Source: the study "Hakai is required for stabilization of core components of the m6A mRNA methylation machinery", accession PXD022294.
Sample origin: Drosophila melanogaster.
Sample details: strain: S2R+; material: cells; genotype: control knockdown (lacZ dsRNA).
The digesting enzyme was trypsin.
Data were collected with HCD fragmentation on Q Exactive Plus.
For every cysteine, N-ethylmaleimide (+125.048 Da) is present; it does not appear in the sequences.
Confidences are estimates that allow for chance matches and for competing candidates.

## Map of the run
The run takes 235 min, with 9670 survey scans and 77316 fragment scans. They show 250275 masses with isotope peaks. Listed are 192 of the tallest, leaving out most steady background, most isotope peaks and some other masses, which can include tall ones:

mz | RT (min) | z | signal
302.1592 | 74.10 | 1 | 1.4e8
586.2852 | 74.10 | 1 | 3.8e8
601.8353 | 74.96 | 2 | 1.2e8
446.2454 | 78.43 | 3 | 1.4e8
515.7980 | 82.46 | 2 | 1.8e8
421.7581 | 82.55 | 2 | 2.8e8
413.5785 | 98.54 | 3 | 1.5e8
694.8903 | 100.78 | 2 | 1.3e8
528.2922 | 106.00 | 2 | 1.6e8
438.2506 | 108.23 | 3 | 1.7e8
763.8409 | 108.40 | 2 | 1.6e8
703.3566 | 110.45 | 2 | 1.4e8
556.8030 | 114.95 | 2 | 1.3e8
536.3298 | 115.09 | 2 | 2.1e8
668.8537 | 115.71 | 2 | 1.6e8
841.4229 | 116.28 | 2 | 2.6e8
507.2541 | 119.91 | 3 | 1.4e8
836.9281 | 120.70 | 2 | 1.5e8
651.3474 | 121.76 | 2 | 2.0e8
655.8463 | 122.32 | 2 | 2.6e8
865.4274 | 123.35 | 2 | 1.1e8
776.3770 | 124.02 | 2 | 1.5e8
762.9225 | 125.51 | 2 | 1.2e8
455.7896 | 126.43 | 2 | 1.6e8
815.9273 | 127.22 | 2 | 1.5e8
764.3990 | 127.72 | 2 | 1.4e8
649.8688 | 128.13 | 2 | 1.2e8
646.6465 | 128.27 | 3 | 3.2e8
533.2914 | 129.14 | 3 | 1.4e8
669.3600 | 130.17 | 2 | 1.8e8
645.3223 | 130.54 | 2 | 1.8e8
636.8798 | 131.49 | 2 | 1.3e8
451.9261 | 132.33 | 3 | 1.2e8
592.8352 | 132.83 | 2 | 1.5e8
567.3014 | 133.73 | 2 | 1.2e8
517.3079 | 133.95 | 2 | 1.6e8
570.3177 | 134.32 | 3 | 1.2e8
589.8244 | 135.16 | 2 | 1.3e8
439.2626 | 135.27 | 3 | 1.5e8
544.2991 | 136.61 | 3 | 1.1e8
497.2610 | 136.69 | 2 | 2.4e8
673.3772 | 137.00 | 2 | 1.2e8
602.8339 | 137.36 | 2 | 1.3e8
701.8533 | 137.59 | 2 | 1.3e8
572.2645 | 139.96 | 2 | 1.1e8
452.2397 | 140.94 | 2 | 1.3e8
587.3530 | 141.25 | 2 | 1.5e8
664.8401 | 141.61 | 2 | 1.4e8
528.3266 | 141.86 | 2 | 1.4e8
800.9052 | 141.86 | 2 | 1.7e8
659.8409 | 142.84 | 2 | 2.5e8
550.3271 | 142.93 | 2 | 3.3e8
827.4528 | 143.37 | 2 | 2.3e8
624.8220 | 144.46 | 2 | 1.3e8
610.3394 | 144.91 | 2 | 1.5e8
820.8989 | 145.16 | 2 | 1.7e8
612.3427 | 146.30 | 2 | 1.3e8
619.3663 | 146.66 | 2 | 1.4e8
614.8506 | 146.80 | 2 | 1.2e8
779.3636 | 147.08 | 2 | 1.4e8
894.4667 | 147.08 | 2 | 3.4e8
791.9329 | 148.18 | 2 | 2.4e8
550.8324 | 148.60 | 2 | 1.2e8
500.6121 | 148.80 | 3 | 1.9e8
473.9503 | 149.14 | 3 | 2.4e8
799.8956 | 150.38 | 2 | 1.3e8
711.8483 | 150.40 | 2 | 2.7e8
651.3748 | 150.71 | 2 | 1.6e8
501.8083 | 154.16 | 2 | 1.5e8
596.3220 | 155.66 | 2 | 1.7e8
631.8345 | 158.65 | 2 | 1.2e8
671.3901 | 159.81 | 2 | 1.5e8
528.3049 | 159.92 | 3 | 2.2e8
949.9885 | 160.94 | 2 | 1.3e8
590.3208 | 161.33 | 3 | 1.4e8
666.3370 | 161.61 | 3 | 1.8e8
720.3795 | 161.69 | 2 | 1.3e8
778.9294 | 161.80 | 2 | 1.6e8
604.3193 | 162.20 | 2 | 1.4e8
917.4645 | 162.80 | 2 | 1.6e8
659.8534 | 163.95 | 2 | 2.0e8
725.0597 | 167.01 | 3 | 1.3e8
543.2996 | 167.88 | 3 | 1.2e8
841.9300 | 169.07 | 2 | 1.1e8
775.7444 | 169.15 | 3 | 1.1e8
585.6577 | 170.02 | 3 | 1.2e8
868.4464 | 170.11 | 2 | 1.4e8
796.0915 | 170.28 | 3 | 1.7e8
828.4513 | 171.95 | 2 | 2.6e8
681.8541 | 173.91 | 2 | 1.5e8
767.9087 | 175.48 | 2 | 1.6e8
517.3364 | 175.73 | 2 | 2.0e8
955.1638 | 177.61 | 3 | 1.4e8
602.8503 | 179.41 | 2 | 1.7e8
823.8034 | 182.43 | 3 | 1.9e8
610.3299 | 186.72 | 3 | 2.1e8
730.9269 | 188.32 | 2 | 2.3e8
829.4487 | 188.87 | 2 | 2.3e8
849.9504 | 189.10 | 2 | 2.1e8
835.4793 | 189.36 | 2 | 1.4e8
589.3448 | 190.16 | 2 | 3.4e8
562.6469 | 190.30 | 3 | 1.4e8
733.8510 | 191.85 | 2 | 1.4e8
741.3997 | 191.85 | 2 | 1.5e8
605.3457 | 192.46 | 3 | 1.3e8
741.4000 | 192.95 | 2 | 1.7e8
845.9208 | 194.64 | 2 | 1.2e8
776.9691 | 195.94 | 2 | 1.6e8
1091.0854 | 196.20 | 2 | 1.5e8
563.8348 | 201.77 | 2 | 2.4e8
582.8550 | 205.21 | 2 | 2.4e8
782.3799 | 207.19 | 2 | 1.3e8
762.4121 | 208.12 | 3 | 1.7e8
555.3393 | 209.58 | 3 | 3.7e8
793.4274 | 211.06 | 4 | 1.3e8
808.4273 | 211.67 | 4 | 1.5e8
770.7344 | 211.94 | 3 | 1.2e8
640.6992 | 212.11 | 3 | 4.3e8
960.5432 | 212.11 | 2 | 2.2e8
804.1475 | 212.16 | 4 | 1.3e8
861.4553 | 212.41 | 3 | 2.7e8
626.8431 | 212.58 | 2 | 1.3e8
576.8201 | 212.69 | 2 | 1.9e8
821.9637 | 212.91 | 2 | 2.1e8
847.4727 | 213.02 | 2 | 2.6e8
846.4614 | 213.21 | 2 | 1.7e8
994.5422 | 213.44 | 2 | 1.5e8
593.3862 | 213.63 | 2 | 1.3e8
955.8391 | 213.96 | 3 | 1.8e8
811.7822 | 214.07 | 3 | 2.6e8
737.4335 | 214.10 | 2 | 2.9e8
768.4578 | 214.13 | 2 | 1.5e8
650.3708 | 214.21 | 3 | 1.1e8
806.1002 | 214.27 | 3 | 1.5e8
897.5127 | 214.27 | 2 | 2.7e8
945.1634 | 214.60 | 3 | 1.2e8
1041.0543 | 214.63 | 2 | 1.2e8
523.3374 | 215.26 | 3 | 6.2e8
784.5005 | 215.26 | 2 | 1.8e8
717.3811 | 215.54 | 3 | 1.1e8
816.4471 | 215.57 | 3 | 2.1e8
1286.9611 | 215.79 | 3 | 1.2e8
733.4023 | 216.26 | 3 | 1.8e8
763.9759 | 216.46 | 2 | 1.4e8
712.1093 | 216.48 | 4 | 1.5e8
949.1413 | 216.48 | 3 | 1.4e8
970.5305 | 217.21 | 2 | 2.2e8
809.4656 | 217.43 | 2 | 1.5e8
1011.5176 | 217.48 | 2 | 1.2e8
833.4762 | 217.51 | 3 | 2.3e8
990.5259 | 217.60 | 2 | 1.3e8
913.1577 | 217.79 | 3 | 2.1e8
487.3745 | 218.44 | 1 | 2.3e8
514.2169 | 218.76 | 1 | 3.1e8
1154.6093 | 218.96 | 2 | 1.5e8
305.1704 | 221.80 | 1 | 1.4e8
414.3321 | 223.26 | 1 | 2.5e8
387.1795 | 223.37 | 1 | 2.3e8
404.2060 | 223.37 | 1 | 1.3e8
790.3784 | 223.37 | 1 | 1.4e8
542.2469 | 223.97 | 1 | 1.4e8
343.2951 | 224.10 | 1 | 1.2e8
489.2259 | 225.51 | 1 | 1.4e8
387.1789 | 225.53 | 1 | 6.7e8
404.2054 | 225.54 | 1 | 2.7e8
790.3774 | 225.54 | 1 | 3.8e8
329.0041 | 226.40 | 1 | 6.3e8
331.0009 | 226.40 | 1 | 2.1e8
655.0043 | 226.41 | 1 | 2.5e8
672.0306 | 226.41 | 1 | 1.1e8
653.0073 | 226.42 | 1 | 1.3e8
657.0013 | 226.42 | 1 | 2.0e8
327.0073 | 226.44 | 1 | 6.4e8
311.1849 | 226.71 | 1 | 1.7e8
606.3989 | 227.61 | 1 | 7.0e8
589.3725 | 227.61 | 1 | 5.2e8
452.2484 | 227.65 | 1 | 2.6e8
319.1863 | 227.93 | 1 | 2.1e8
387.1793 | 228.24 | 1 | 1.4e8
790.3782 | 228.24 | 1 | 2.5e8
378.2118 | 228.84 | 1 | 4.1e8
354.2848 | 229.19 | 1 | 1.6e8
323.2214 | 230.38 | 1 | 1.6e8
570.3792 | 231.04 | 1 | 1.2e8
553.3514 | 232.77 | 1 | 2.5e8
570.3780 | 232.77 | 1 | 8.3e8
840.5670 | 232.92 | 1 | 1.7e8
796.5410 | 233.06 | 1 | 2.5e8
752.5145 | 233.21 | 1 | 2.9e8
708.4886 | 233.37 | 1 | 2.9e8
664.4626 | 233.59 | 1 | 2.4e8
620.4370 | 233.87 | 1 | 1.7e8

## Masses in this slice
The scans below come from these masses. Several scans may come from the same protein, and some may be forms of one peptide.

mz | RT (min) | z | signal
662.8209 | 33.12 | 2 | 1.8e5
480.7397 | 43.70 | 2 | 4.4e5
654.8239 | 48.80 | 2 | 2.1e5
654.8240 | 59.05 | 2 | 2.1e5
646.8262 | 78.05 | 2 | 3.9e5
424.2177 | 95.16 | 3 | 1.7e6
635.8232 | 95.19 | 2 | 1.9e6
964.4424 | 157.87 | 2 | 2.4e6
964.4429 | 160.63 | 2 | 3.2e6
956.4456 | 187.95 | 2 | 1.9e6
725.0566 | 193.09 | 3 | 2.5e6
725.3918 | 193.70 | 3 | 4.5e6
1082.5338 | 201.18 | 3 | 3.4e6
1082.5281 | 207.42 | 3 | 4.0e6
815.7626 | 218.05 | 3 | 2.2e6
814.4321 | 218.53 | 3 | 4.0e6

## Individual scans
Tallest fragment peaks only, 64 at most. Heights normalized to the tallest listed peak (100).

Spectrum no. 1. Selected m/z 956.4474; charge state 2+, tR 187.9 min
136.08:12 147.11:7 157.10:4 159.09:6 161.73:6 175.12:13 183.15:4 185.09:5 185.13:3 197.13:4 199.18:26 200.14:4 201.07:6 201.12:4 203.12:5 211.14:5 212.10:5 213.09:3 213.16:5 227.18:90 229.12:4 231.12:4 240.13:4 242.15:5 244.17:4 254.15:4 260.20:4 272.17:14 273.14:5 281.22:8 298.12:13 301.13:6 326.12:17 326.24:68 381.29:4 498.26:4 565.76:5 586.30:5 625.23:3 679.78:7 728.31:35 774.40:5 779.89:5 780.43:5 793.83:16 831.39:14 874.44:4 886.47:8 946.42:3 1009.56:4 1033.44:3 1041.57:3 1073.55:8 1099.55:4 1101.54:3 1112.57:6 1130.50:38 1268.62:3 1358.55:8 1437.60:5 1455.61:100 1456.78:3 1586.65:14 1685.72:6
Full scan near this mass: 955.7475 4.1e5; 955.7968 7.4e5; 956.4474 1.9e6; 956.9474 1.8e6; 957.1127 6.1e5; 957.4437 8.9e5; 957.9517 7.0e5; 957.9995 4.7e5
Peak labels: 136.08 is imm. Y, 147.11 is y1, 157.10 is PS-28 internal, 185.09 is PS internal, 199.18 is a2, 203.12 is VM-28 internal, 213.16 is LV internal, 227.18 is b2, 231.12 is VM internal, 298.12 is PC-28 internal, 326.12 is PC internal, 326.24 is b3, 498.26 is y4, 565.76 is y10^2+, 625.23 is PCPSD internal, 679.78 is y11^2+, 728.31 is y12^2+, 793.83 is y13^2+, 831.39 is y7, 946.42 is y8, 1033.44 is y9, 1130.50 is y10, 1358.55 is y11, 1437.60 is y12-18, 1455.61 is y12, 1586.65 is y13, 1685.72 is y14
Sequence: ILVMPCPSDGFESTYK, 99%

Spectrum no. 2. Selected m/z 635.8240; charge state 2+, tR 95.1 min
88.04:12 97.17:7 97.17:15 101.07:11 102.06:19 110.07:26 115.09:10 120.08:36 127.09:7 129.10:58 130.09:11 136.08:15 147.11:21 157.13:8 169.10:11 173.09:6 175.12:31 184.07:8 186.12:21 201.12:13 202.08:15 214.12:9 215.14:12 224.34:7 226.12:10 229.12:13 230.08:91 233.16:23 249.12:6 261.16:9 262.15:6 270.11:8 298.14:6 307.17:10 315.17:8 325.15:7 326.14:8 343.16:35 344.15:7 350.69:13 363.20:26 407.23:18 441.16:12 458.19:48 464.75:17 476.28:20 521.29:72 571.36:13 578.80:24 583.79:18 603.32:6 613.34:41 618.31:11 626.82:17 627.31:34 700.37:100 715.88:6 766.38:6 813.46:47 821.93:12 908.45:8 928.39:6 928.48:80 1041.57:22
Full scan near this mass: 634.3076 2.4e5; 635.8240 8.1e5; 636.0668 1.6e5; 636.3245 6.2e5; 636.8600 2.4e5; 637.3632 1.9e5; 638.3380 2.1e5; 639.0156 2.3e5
Peak labels: 88.04 is imm. D, 110.07 is imm. H, 175.12 is y1, 201.12 is IS internal, 202.08 is a2, 215.14 is IT internal, 229.12 is DL internal, 230.08 is b2, 262.15 is y2, 307.17 is y5^2+, 315.17 is a3, 325.15 is b3-18, 326.14 is b3-17, 343.16 is b3, 344.15 is DLD internal, 350.69 is y6^2+, 363.20 is y3, 407.23 is y7^2+, 441.16 is b4-17, 458.19 is b4, 464.75 is y8^2+, 476.28 is y4, 521.29 is y9^2+, 578.80 is y10^2+, 613.34 is y5, 626.82 is prec-18^2+, 627.31 is prec-17^2+, 700.37 is y6, 813.46 is y7, 908.45 is b8, 928.48 is y8, 1041.57 is y9
Sequence: NDLDISHITSR, 99%

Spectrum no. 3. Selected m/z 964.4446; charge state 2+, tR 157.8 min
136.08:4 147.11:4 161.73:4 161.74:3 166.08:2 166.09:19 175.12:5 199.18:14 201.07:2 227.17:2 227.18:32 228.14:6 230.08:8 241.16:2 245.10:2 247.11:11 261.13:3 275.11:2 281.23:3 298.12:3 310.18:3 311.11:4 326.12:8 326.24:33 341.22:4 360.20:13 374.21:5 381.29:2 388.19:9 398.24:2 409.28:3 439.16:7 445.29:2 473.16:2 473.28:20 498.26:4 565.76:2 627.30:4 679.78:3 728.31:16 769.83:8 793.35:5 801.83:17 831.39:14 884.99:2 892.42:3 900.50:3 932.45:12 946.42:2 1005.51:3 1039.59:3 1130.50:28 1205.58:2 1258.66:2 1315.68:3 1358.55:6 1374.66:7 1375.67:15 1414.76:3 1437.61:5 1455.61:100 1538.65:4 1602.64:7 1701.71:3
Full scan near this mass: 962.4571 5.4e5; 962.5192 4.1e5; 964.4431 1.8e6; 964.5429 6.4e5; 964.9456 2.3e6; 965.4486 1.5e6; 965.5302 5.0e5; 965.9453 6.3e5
Compared with scan 1, this peptide measures about 15.99 Da heavier. Recurring here: scan 1's y7, y8, y10, y10^2+, y11, y11^2+, y12 and y12^2+. Moved by the same mass, divided by the ion's charge: scan 1's y13 to 1602.64, y13^2+ to 801.83, y14 to 1701.71.
Peak labels: 136.08 is imm. Y, 147.11 is y1, 199.18 is a2, 227.18 is b2, 245.10 is M(ox)P internal, 247.11 is VM(ox) internal, 298.12 is PC-28 internal, 310.18 is y2, 326.12 is PC internal, 326.24 is b3, 360.20 is LVM(ox) internal, 409.28 is b4-64, 445.29 is a4, 473.16 is M(ox)PC internal, 473.28 is b4, 498.26 is y4, 565.76 is y10^2+, 627.30 is y5, 679.78 is y11^2+, 728.31 is y12^2+, 769.83 is y13-64^2+, 801.83 is y13^2+, 831.39 is y7, 932.45 is prec-64^2+, 946.42 is y8, 1130.50 is y10, 1358.55 is y11, 1437.61 is y12-18, 1455.61 is y12, 1538.65 is y13-64, 1602.64 is y13, 1701.71 is y14
Sequence: ILVM(ox)PCPSDGFESTYK, 99%

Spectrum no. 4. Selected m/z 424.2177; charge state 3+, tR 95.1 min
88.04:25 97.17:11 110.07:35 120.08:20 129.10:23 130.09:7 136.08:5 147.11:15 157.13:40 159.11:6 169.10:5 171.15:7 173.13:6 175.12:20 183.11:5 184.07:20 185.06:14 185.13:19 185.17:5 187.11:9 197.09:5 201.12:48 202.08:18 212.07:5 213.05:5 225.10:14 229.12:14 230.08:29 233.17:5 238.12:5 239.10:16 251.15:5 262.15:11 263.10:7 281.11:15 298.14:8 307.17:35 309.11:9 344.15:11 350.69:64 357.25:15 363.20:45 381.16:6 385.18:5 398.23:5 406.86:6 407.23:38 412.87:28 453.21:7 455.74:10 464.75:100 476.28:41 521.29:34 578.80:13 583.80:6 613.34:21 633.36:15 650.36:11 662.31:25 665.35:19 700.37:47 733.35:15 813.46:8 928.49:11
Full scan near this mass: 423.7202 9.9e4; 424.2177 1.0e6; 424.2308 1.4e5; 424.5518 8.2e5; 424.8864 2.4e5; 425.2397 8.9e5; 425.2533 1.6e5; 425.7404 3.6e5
The same neutral mass as scan 2, in a different charge state and at about the same time. The peaks in common include scan 2's y6, y6^2+, y7, y7^2+, y8, y8^2+, y9^2+ and y10^2+.
Peak labels: 88.04 is imm. D, 110.07 is imm. H, 173.13 is IS-28 internal, 175.12 is y1, 183.11 is IS-18 internal, 201.12 is IS internal, 202.08 is a2, 212.07 is b2-18, 213.05 is b2-17, 225.10 is SH internal, 229.12 is DL internal, 230.08 is b2, 251.15 is HI internal, 262.15 is y2, 307.17 is y5^2+, 344.15 is DLD internal, 350.69 is y6^2+, 363.20 is y3, 398.23 is y7-18^2+, 407.23 is y7^2+, 453.21 is DISH internal, 455.74 is y8-18^2+, 464.75 is y8^2+, 476.28 is y4, 521.29 is y9^2+, 578.80 is y10^2+, 613.34 is y5, 700.37 is y6, 813.46 is y7, 928.49 is y8
Sequence: NDLDISHITSR, 99%

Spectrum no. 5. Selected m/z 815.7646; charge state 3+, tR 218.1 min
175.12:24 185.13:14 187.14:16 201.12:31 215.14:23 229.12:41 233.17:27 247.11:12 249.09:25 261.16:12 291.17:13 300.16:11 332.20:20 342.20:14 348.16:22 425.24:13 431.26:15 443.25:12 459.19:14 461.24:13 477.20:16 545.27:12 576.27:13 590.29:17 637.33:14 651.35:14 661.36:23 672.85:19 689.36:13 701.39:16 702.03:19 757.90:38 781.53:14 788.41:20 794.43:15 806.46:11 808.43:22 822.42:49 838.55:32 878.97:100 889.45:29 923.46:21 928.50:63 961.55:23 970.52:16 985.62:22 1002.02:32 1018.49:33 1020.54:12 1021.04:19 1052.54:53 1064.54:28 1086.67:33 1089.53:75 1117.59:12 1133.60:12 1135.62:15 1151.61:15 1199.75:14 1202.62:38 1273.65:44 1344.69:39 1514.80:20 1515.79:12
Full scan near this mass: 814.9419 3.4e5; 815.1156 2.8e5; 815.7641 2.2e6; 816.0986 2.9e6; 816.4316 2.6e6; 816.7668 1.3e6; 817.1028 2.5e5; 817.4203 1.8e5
Peak labels: 185.13 is LA internal, 187.14 is IT-28 internal, 201.12 is a2, 215.14 is IT internal, 229.12 is b2, 247.11 is M(ox)V internal, 249.09 is TM(ox) internal, 300.16 is LEG internal, 342.20 is b3, 348.16 is TM(ox)V internal, 425.24 is b4-18, 443.25 is b4, 461.24 is ITM(ox)V internal, 477.20 is DITM(ox) internal, 545.27 is y9^2+, 590.29 is b5, 637.33 is y11^2+, 651.35 is y5, 672.85 is y12^2+, 689.36 is b6, 702.03 is y19^3+, 757.90 is y14^2+, 788.41 is y6, 822.42 is y15^2+, 878.97 is y16^2+, 889.45 is y7, 928.50 is y17^2+, 1002.02 is y18^2+, 1018.49 is y8, 1020.54 is y19-64^2+, 1021.04 is y19-64^2+ 13C, 1052.54 is y19^2+, 1089.53 is y9, 1202.62 is y10, 1273.65 is y11, 1344.69 is y12, 1514.80 is y14
Sequence: LDITM(ox)VLEGLAALAETHNW(kyn)SLK, 85%; something unlisted, 15%

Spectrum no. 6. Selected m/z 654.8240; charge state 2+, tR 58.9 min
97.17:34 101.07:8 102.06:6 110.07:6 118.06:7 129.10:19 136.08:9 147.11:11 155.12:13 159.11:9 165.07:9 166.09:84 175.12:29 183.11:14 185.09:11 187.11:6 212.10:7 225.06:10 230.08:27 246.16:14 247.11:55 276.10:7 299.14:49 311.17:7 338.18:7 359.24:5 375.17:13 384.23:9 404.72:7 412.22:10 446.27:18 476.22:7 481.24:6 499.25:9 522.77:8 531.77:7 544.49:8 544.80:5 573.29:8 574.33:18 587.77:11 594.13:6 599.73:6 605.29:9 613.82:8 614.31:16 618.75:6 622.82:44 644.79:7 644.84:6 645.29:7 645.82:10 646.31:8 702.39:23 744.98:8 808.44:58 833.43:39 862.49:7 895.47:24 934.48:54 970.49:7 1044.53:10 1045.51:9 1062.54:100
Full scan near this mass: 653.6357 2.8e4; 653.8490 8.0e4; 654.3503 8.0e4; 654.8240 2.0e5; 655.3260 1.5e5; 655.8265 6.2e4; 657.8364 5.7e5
Peak labels: 101.07 is imm. Q, 175.12 is y1, 183.11 is b2-64, 246.16 is y2, 247.11 is b2, 276.10 is M(ox)Q internal, 311.17 is b3-64, 359.24 is y3, 375.17 is b3, 412.22 is b4-64, 446.27 is y4, 476.22 is b4, 522.77 is y9-18^2+, 531.77 is y9^2+, 573.29 is y10-64^2+, 574.33 is y5, 605.29 is y10^2+, 622.82 is prec-64^2+, 645.82 is prec-18^2+, 646.31 is prec-17^2+, 702.39 is y6, 833.43 is y7, 934.48 is y8, 1044.53 is y9-18, 1045.51 is y9-17, 1062.54 is y9
Sequence: VM(ox)QTMQQSLAR, 99%

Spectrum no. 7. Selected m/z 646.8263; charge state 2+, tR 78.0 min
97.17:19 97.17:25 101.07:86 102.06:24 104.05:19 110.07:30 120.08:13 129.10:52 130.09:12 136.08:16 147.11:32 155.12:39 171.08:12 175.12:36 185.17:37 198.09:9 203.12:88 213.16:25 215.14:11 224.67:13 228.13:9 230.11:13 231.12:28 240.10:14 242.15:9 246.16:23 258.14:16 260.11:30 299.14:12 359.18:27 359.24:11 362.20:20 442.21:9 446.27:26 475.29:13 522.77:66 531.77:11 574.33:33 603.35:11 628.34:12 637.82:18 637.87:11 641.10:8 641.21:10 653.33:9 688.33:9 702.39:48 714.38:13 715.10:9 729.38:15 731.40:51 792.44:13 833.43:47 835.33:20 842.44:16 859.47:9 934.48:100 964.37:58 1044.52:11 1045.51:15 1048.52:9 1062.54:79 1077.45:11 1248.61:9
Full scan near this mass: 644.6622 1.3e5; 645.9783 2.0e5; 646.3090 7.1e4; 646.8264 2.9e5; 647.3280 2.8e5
Compared with scan 6, the neutral mass is about 16.00 Da lighter. Recurring here: that scan's y3, y4, y5, y6, y7, y8, y9 and y9^2+. Shifted by that mass: that scan's b2 to 231.12, b3 to 359.18.
Peak labels: 101.07 is imm. Q, 104.05 is imm. M, 175.12 is y1, 203.12 is a2, 230.11 is QT internal, 231.12 is b2, 246.16 is y2, 260.11 is MQ internal, 359.18 is b3, 359.24 is y3, 442.21 is b4-18, 446.27 is y4, 522.77 is y9-18^2+, 531.77 is y9^2+, 574.33 is y5, 637.82 is prec-18^2+, 702.39 is y6, 833.43 is y7, 934.48 is y8, 1044.52 is y9-18, 1045.51 is y9-17, 1062.54 is y9
Sequence: VMQTMQQSLAR, 99%

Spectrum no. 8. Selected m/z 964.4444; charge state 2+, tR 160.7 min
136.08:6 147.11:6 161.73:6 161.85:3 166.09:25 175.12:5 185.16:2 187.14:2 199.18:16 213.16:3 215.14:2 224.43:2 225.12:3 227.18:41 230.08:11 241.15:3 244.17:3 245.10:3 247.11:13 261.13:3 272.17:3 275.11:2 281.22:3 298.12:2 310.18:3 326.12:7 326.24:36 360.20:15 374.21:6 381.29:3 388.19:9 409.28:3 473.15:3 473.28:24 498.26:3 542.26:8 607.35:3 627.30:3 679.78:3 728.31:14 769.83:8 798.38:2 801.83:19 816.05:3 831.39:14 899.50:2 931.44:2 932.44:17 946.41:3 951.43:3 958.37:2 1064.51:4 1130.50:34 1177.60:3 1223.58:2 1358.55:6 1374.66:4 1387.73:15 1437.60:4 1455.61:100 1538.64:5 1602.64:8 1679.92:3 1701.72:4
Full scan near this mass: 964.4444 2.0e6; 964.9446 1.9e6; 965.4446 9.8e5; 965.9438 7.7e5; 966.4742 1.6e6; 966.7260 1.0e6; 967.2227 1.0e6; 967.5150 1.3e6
The same precursor as scan 3, but 3 min later. Recurring here: that scan's y10, y11, y11^2+, y12, y12^2+, y13, y13^2+ and y14.
Peak labels: 136.08 is imm. Y, 147.11 is y1, 185.16 is LV-28 internal, 199.18 is a2, 213.16 is LV internal, 227.18 is b2, 245.10 is M(ox)P internal, 247.11 is VM(ox) internal, 298.12 is PC-28 internal, 310.18 is y2, 326.12 is PC internal, 326.24 is b3, 360.20 is LVM(ox) internal, 409.28 is b4-64, 473.15 is M(ox)PC internal, 473.28 is b4, 498.26 is y4, 627.30 is y5, 679.78 is y11^2+, 728.31 is y12^2+, 769.83 is y13-64^2+, 798.38 is b6, 801.83 is y13^2+, 831.39 is y7, 932.44 is prec-64^2+, 946.41 is y8, 1130.50 is y10, 1358.55 is y11, 1437.60 is y12-18, 1455.61 is y12, 1538.64 is y13-64, 1602.64 is y13, 1701.72 is y14
Sequence: ILVM(ox)PCPSDGFESTYK, 99%

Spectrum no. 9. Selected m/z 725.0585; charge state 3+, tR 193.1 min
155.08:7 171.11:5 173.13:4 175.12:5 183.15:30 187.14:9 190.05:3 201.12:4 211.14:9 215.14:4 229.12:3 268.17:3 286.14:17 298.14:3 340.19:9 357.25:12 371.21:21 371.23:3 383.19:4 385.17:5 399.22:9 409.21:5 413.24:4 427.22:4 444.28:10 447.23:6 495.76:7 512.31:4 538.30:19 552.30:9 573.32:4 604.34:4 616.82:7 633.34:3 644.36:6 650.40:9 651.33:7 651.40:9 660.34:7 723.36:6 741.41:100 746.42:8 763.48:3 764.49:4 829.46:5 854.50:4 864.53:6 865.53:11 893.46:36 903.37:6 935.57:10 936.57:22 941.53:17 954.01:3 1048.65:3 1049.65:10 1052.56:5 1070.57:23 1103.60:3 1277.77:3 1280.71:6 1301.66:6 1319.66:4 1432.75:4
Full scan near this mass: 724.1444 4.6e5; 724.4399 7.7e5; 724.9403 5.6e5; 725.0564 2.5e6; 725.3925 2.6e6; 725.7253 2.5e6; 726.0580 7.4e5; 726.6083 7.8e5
Peak labels: 155.08 is b2, 173.13 is SL-28 internal, 183.15 is PL-28 internal, 201.12 is SL internal, 211.14 is PL internal, 229.12 is LD internal, 268.17 is b3, 298.14 is PAE internal, 340.19 is PIE internal, 357.25 is y3, 371.21 is y7^2+, 383.19 is b4, 385.17 is PAES internal, 427.22 is PIES internal, 444.28 is y4, 447.23 is b8^2+, 495.76 is b9^2+, 552.30 is b10^2+, 573.32 is y5, 616.82 is b11^2+, 633.34 is b6, 644.36 is y6, 651.33 is b12-18^2+, 660.34 is b12^2+, 741.41 is y7, 746.42 is b7, 829.46 is b8-64, 854.50 is y8, 893.46 is b8, 941.53 is y9, 1052.56 is y10-18, 1070.57 is y10, 1103.60 is b10, 1280.71 is y12, 1301.66 is b12-18, 1319.66 is b12, 1432.75 is b13
Sequence: GPLDLHIM(ox)PIESLPAESPLK, 99%

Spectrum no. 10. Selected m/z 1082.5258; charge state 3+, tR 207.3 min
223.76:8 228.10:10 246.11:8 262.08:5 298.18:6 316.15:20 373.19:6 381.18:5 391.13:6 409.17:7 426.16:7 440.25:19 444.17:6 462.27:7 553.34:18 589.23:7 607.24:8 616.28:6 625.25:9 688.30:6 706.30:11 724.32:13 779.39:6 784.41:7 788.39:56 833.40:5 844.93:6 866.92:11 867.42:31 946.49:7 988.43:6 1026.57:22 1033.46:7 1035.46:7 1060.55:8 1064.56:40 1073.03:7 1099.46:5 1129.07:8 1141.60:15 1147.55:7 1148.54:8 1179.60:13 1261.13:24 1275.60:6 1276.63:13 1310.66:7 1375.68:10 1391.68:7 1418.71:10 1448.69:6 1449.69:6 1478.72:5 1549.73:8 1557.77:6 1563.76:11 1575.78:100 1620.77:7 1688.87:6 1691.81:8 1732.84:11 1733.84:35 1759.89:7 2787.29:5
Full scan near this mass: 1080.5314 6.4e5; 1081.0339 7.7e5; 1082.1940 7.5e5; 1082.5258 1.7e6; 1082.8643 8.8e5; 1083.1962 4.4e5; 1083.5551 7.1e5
Peak labels: 228.10 is b3-18, 246.11 is b3, 298.18 is PLS internal, 316.15 is SEV internal, 381.18 is a4, 409.17 is b4, 440.25 is PLSAA internal, 462.27 is y4, 553.34 is PLSAAI internal, 607.24 is b6-18, 625.25 is b6, 706.30 is b7-18, 724.32 is b7, 779.39 is y15-18^2+, 788.39 is y15^2+, 844.93 is y16^2+, 988.43 is b9, 1026.57 is y10, 1064.56 is y21^2+, 1099.46 is b10-18, 1129.07 is y22^2+, 1141.60 is y11, 1179.60 is y23^2+, 1261.13 is y24^2+, 1310.66 is y25^2+, 1391.68 is y13, 1418.71 is y27^2+, 1478.72 is y14, 1557.77 is y15-18, 1575.78 is y15, 1688.87 is y16, 1759.89 is y17
Sequence: SSAYSEVYTEPLSAAIPSSYN(deam)GHGSLLSSLR at M+1, 90%

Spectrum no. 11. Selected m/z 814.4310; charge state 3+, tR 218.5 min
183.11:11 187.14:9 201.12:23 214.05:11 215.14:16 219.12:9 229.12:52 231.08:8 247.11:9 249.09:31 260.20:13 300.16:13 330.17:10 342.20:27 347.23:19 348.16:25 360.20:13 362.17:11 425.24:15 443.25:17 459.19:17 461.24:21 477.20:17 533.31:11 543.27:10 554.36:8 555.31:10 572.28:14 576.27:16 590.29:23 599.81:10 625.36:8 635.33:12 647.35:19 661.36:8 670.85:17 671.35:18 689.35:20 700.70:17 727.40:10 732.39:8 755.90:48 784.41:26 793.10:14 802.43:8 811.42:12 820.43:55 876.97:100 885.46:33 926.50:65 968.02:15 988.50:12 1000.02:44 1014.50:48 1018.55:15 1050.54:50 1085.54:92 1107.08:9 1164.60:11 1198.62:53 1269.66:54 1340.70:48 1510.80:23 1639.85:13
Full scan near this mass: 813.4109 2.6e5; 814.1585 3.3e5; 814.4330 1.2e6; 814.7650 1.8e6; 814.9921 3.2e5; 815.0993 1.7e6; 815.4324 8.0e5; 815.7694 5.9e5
Compared with scan 5, the neutral mass is about 4.00 Da lighter. The peaks in common include scan 5's b2, b3, b4, b5 and b6. Shifted by that mass: scan 5's y5 to 647.35, y6 to 784.41, y7 to 885.46, y8 to 1014.50, y9 to 1085.54.
Peak labels: 187.14 is IT-28 internal, 201.12 is a2, 215.14 is IT internal, 219.12 is M(ox)V-28 internal, 229.12 is b2, 231.08 is TM(ox)-18 internal, 247.11 is M(ox)V internal, 249.09 is TM(ox) internal, 260.20 is y2, 300.16 is LEG internal, 330.17 is DIT internal, 342.20 is b3, 347.23 is y3, 348.16 is TM(ox)V internal, 360.20 is M(ox)VL internal, 362.17 is ITM(ox) internal, 425.24 is b4-18, 443.25 is b4, 461.24 is ITM(ox)V internal, 477.20 is DITM(ox) internal, 533.31 is y4, 543.27 is y9^2+, 572.28 is b5-18, 590.29 is b5, 599.81 is y10^2+, 625.36 is b6-64, 635.33 is y11^2+, 647.35 is y5, 661.36 is a6, 670.85 is y12^2+, 671.35 is b6-18, 689.35 is b6, 700.70 is y19^3+, 727.40 is y13^2+, 755.90 is y14^2+, 784.41 is y6, 793.10 is prec-64^3+, 802.43 is b7, 811.42 is y15-18^2+, 820.43 is y15^2+, 876.97 is y16^2+, 885.46 is y7, 926.50 is y17^2+, 968.02 is y18-64^2+, 988.50 is b9, 1000.02 is y18^2+, 1014.50 is y8, 1018.55 is y19-64^2+, 1050.54 is y19^2+, 1085.54 is y9, 1107.08 is y20^2+, 1164.60 is y21^2+, 1198.62 is y10, 1269.66 is y11, 1340.70 is y12, 1510.80 is y14, 1639.85 is y15
Sequence: LDITM(ox)VLEGLAALAETHNWSLK, 99%

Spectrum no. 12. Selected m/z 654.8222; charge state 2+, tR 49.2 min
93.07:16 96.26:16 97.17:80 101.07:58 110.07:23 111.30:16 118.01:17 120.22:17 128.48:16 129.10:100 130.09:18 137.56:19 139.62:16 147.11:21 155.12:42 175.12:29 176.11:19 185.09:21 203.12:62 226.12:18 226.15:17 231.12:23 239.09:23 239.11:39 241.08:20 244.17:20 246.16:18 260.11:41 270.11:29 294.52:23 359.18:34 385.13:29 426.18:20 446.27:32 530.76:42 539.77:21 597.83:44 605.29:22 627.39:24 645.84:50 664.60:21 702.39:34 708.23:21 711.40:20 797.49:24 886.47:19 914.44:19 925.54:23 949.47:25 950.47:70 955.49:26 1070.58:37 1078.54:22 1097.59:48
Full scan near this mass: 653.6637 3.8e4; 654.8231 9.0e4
Same precursor as scan 6, but 10 min earlier. A modification may sit on another residue here, which would move the fragments between the two sites. Recurring here: that scan's y1, y2, y4, y6 and y10^2+.
Peak labels: 101.07 is imm. Q, 175.12 is y1, 203.12 is a2, 231.12 is b2, 246.16 is y2, 359.18 is b3, 446.27 is y4, 530.76 is y9-18^2+, 539.77 is y9^2+, 605.29 is y10^2+, 702.39 is y6, 886.47 is y8-64, 950.47 is y8, 1078.54 is y9
Sequence: VMQTM(ox)QQSLAR, 99%

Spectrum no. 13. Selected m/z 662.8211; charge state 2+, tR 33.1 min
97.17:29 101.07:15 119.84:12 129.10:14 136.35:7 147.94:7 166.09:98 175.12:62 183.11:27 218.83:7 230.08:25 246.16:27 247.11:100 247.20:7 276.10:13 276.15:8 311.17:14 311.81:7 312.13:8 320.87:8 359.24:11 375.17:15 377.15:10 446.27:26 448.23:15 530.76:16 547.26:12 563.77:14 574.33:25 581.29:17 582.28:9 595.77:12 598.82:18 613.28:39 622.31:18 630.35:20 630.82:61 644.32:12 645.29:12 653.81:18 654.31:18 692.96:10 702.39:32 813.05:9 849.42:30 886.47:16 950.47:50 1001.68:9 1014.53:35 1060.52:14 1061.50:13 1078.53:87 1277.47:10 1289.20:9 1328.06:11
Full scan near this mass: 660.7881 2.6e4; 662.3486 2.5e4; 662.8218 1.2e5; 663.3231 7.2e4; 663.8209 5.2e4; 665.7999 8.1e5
Compared with scan 6, this peptide measures about 15.99 Da heavier. Recurring here: scan 6's b2, b3, y1, y2, y3, y4, y5 and y6. Moved by the same mass, divided by the ion's charge: that scan's y7 to 849.42, y8 to 950.47, y9 to 1078.53, y10^2+ to 613.28.
Peak labels: 101.07 is imm. Q, 175.12 is y1, 183.11 is b2-64, 246.16 is y2, 247.11 is b2, 276.10 is M(ox)Q internal, 311.17 is b3-64, 359.24 is y3, 375.17 is b3, 377.15 is M(ox)QT internal, 446.27 is y4, 530.76 is y9-18^2+, 574.33 is y5, 581.29 is y10-64^2+, 613.28 is y10^2+, 630.82 is prec-64^2+, 653.81 is prec-18^2+, 654.31 is prec-17^2+, 702.39 is y6, 849.42 is y7, 886.47 is y8-64, 950.47 is y8, 1014.53 is y9-64, 1060.52 is y9-18, 1061.50 is y9-17, 1078.53 is y9
Sequence: VM(ox)QTM(ox)QQSLAR, 99%

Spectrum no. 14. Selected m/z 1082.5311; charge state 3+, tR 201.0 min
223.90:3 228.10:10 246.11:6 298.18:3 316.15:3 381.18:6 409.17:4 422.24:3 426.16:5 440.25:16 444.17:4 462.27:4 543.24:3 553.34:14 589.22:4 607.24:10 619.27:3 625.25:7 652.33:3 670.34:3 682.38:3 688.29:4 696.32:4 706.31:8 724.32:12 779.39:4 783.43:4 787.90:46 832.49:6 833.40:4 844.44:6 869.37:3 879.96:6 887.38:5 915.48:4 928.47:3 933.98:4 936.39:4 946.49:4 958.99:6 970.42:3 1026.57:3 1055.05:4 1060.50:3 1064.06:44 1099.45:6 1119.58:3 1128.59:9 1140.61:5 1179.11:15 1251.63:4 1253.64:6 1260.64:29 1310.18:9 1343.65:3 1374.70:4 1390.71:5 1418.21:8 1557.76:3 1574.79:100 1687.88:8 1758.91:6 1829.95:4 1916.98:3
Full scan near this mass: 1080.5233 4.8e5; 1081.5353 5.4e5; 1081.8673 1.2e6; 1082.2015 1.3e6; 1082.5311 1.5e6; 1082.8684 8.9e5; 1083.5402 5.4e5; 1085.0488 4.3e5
Peak labels: 228.10 is b3-18, 246.11 is b3, 298.18 is PLS internal, 316.15 is SEV internal, 381.18 is a4, 409.17 is b4, 440.25 is PLSAA internal, 462.27 is y4, 553.34 is PLSAAI internal, 607.24 is b6-18, 625.25 is b6, 696.32 is a7, 706.31 is b7-18, 724.32 is b7, 787.90 is y15^2+, 832.49 is y8, 844.44 is y16^2+, 869.37 is b8-18, 879.96 is y17^2+, 887.38 is b8, 915.48 is y18^2+, 958.99 is y19^2+, 970.42 is b9-18, 1026.57 is y10, 1055.05 is y21-18^2+, 1064.06 is y21^2+, 1099.45 is b10-18, 1119.58 is y22-18^2+, 1128.59 is y22^2+, 1140.61 is y11, 1179.11 is y23^2+, 1251.63 is y24-18^2+, 1260.64 is y24^2+, 1310.18 is y25^2+, 1374.70 is y26^2+, 1390.71 is y13, 1418.21 is y27^2+, 1557.76 is y15-17, 1574.79 is y15, 1687.88 is y16, 1758.91 is y17, 1829.95 is y18, 1916.98 is y19
Sequence: SSAYSEVYTEPLSAAIPSSYNGHGSLLSSLR at M+2, 99%

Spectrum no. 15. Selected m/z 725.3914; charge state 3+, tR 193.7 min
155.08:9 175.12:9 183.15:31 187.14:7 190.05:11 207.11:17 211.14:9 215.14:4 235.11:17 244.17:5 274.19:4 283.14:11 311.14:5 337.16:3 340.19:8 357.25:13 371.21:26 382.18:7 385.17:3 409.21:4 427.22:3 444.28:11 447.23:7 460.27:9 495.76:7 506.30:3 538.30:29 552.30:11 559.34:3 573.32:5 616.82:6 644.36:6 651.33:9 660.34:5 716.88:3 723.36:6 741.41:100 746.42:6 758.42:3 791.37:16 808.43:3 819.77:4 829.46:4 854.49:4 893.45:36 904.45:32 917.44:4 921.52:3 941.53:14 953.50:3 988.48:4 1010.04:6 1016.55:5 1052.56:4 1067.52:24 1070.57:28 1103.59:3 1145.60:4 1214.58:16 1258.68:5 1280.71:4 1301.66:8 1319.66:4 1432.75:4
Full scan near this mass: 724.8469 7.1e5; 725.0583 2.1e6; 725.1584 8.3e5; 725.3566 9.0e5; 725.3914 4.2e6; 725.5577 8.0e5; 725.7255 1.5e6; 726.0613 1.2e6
Peak labels: 155.08 is b2, 183.15 is PL-28 internal, 211.14 is PL internal, 340.19 is PIE internal, 357.25 is y3, 371.21 is y7^2+, 385.17 is PAES internal, 427.22 is PIES internal, 444.28 is y4, 447.23 is b8^2+, 495.76 is b9^2+, 552.30 is b10^2+, 573.32 is y5, 616.82 is b11^2+, 644.36 is y6, 651.33 is b12-18^2+, 660.34 is b12^2+, 716.88 is b13^2+, 741.41 is y7, 746.42 is b7, 829.46 is b8-64, 854.49 is y8, 893.45 is b8, 941.53 is y9, 953.50 is y17^2+, 1010.04 is y18^2+, 1052.56 is y10-18, 1070.57 is y10, 1103.59 is b10, 1280.71 is y12, 1301.66 is b12-18, 1319.66 is b12, 1432.75 is b13
Sequence: GPLDLHIM(ox)PIESLPAESPLK at M+1, 99%

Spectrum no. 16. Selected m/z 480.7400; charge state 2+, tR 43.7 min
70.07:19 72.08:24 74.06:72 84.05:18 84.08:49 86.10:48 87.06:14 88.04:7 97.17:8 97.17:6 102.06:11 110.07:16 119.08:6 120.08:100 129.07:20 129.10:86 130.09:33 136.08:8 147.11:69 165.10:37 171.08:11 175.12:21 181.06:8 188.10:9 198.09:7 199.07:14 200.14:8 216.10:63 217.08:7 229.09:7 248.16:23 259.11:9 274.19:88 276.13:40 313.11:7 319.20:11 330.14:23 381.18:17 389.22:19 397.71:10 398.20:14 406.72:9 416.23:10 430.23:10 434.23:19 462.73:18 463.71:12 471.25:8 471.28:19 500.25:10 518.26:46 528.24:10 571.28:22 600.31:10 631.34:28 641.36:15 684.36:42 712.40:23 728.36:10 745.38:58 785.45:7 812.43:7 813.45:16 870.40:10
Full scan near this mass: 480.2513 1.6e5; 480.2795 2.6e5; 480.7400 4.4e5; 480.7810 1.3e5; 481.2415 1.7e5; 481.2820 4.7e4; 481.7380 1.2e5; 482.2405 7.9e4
Peak labels: 72.08 is imm. V, 74.06 is a1, 84.05 is imm. E-18, 86.10 is imm. L/I, 87.06 is imm. N, 88.04 is imm. D, 102.06 is imm. E, 175.12 is y1, 188.10 is a2, 198.09 is b2-18, 199.07 is b2-17, 216.10 is b2, 274.19 is y2, 313.11 is b3-17, 330.14 is b3, 389.22 is y3, 500.25 is y4-18, 518.26 is y4, 631.34 is y5, 728.36 is y6-17, 745.38 is y6
Sequence: TNNIEDVR, 99%

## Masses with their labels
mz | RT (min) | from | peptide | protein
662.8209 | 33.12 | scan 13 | VM(ox)QTM(ox)QQSLAR | aux
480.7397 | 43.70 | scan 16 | TNNIEDVR | aux
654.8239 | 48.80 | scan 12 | VMQTM(ox)QQSLAR | aux
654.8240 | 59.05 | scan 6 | VM(ox)QTMQQSLAR | aux
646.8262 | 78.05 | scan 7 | VMQTMQQSLAR | aux
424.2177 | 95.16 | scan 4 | NDLDISHITSR | aux
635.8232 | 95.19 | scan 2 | NDLDISHITSR | aux
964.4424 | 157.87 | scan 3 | ILVM(ox)PCPSDGFESTYK | aux
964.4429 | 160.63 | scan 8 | ILVM(ox)PCPSDGFESTYK | aux
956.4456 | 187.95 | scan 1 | ILVMPCPSDGFESTYK | aux
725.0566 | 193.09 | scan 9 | GPLDLHIM(ox)PIESLPAESPLK | aux
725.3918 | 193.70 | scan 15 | GPLDLHIM(ox)PIESLPAESPLK at M+1 | aux
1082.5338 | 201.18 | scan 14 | SSAYSEVYTEPLSAAIPSSYNGHGSLLSSLR at M+2 | aux
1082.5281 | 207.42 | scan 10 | SSAYSEVYTEPLSAAIPSSYN(deam)GHGSLLSSLR at M+1 | aux
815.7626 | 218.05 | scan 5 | LDITM(ox)VLEGLAALAETHNW(kyn)SLK | aux
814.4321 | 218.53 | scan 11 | LDITM(ox)VLEGLAALAETHNWSLK | aux

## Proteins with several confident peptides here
- Scans 1, 2, 3, 4, 5, 6, 7, 8, 9, 10, 11, 12, 13, 14, 15 and 16: 7 peptides of Cyclin-G-associated kinase (aux, Q9VMY8). These scans cover residues 310-382 and 399-444 of its 1165 residues.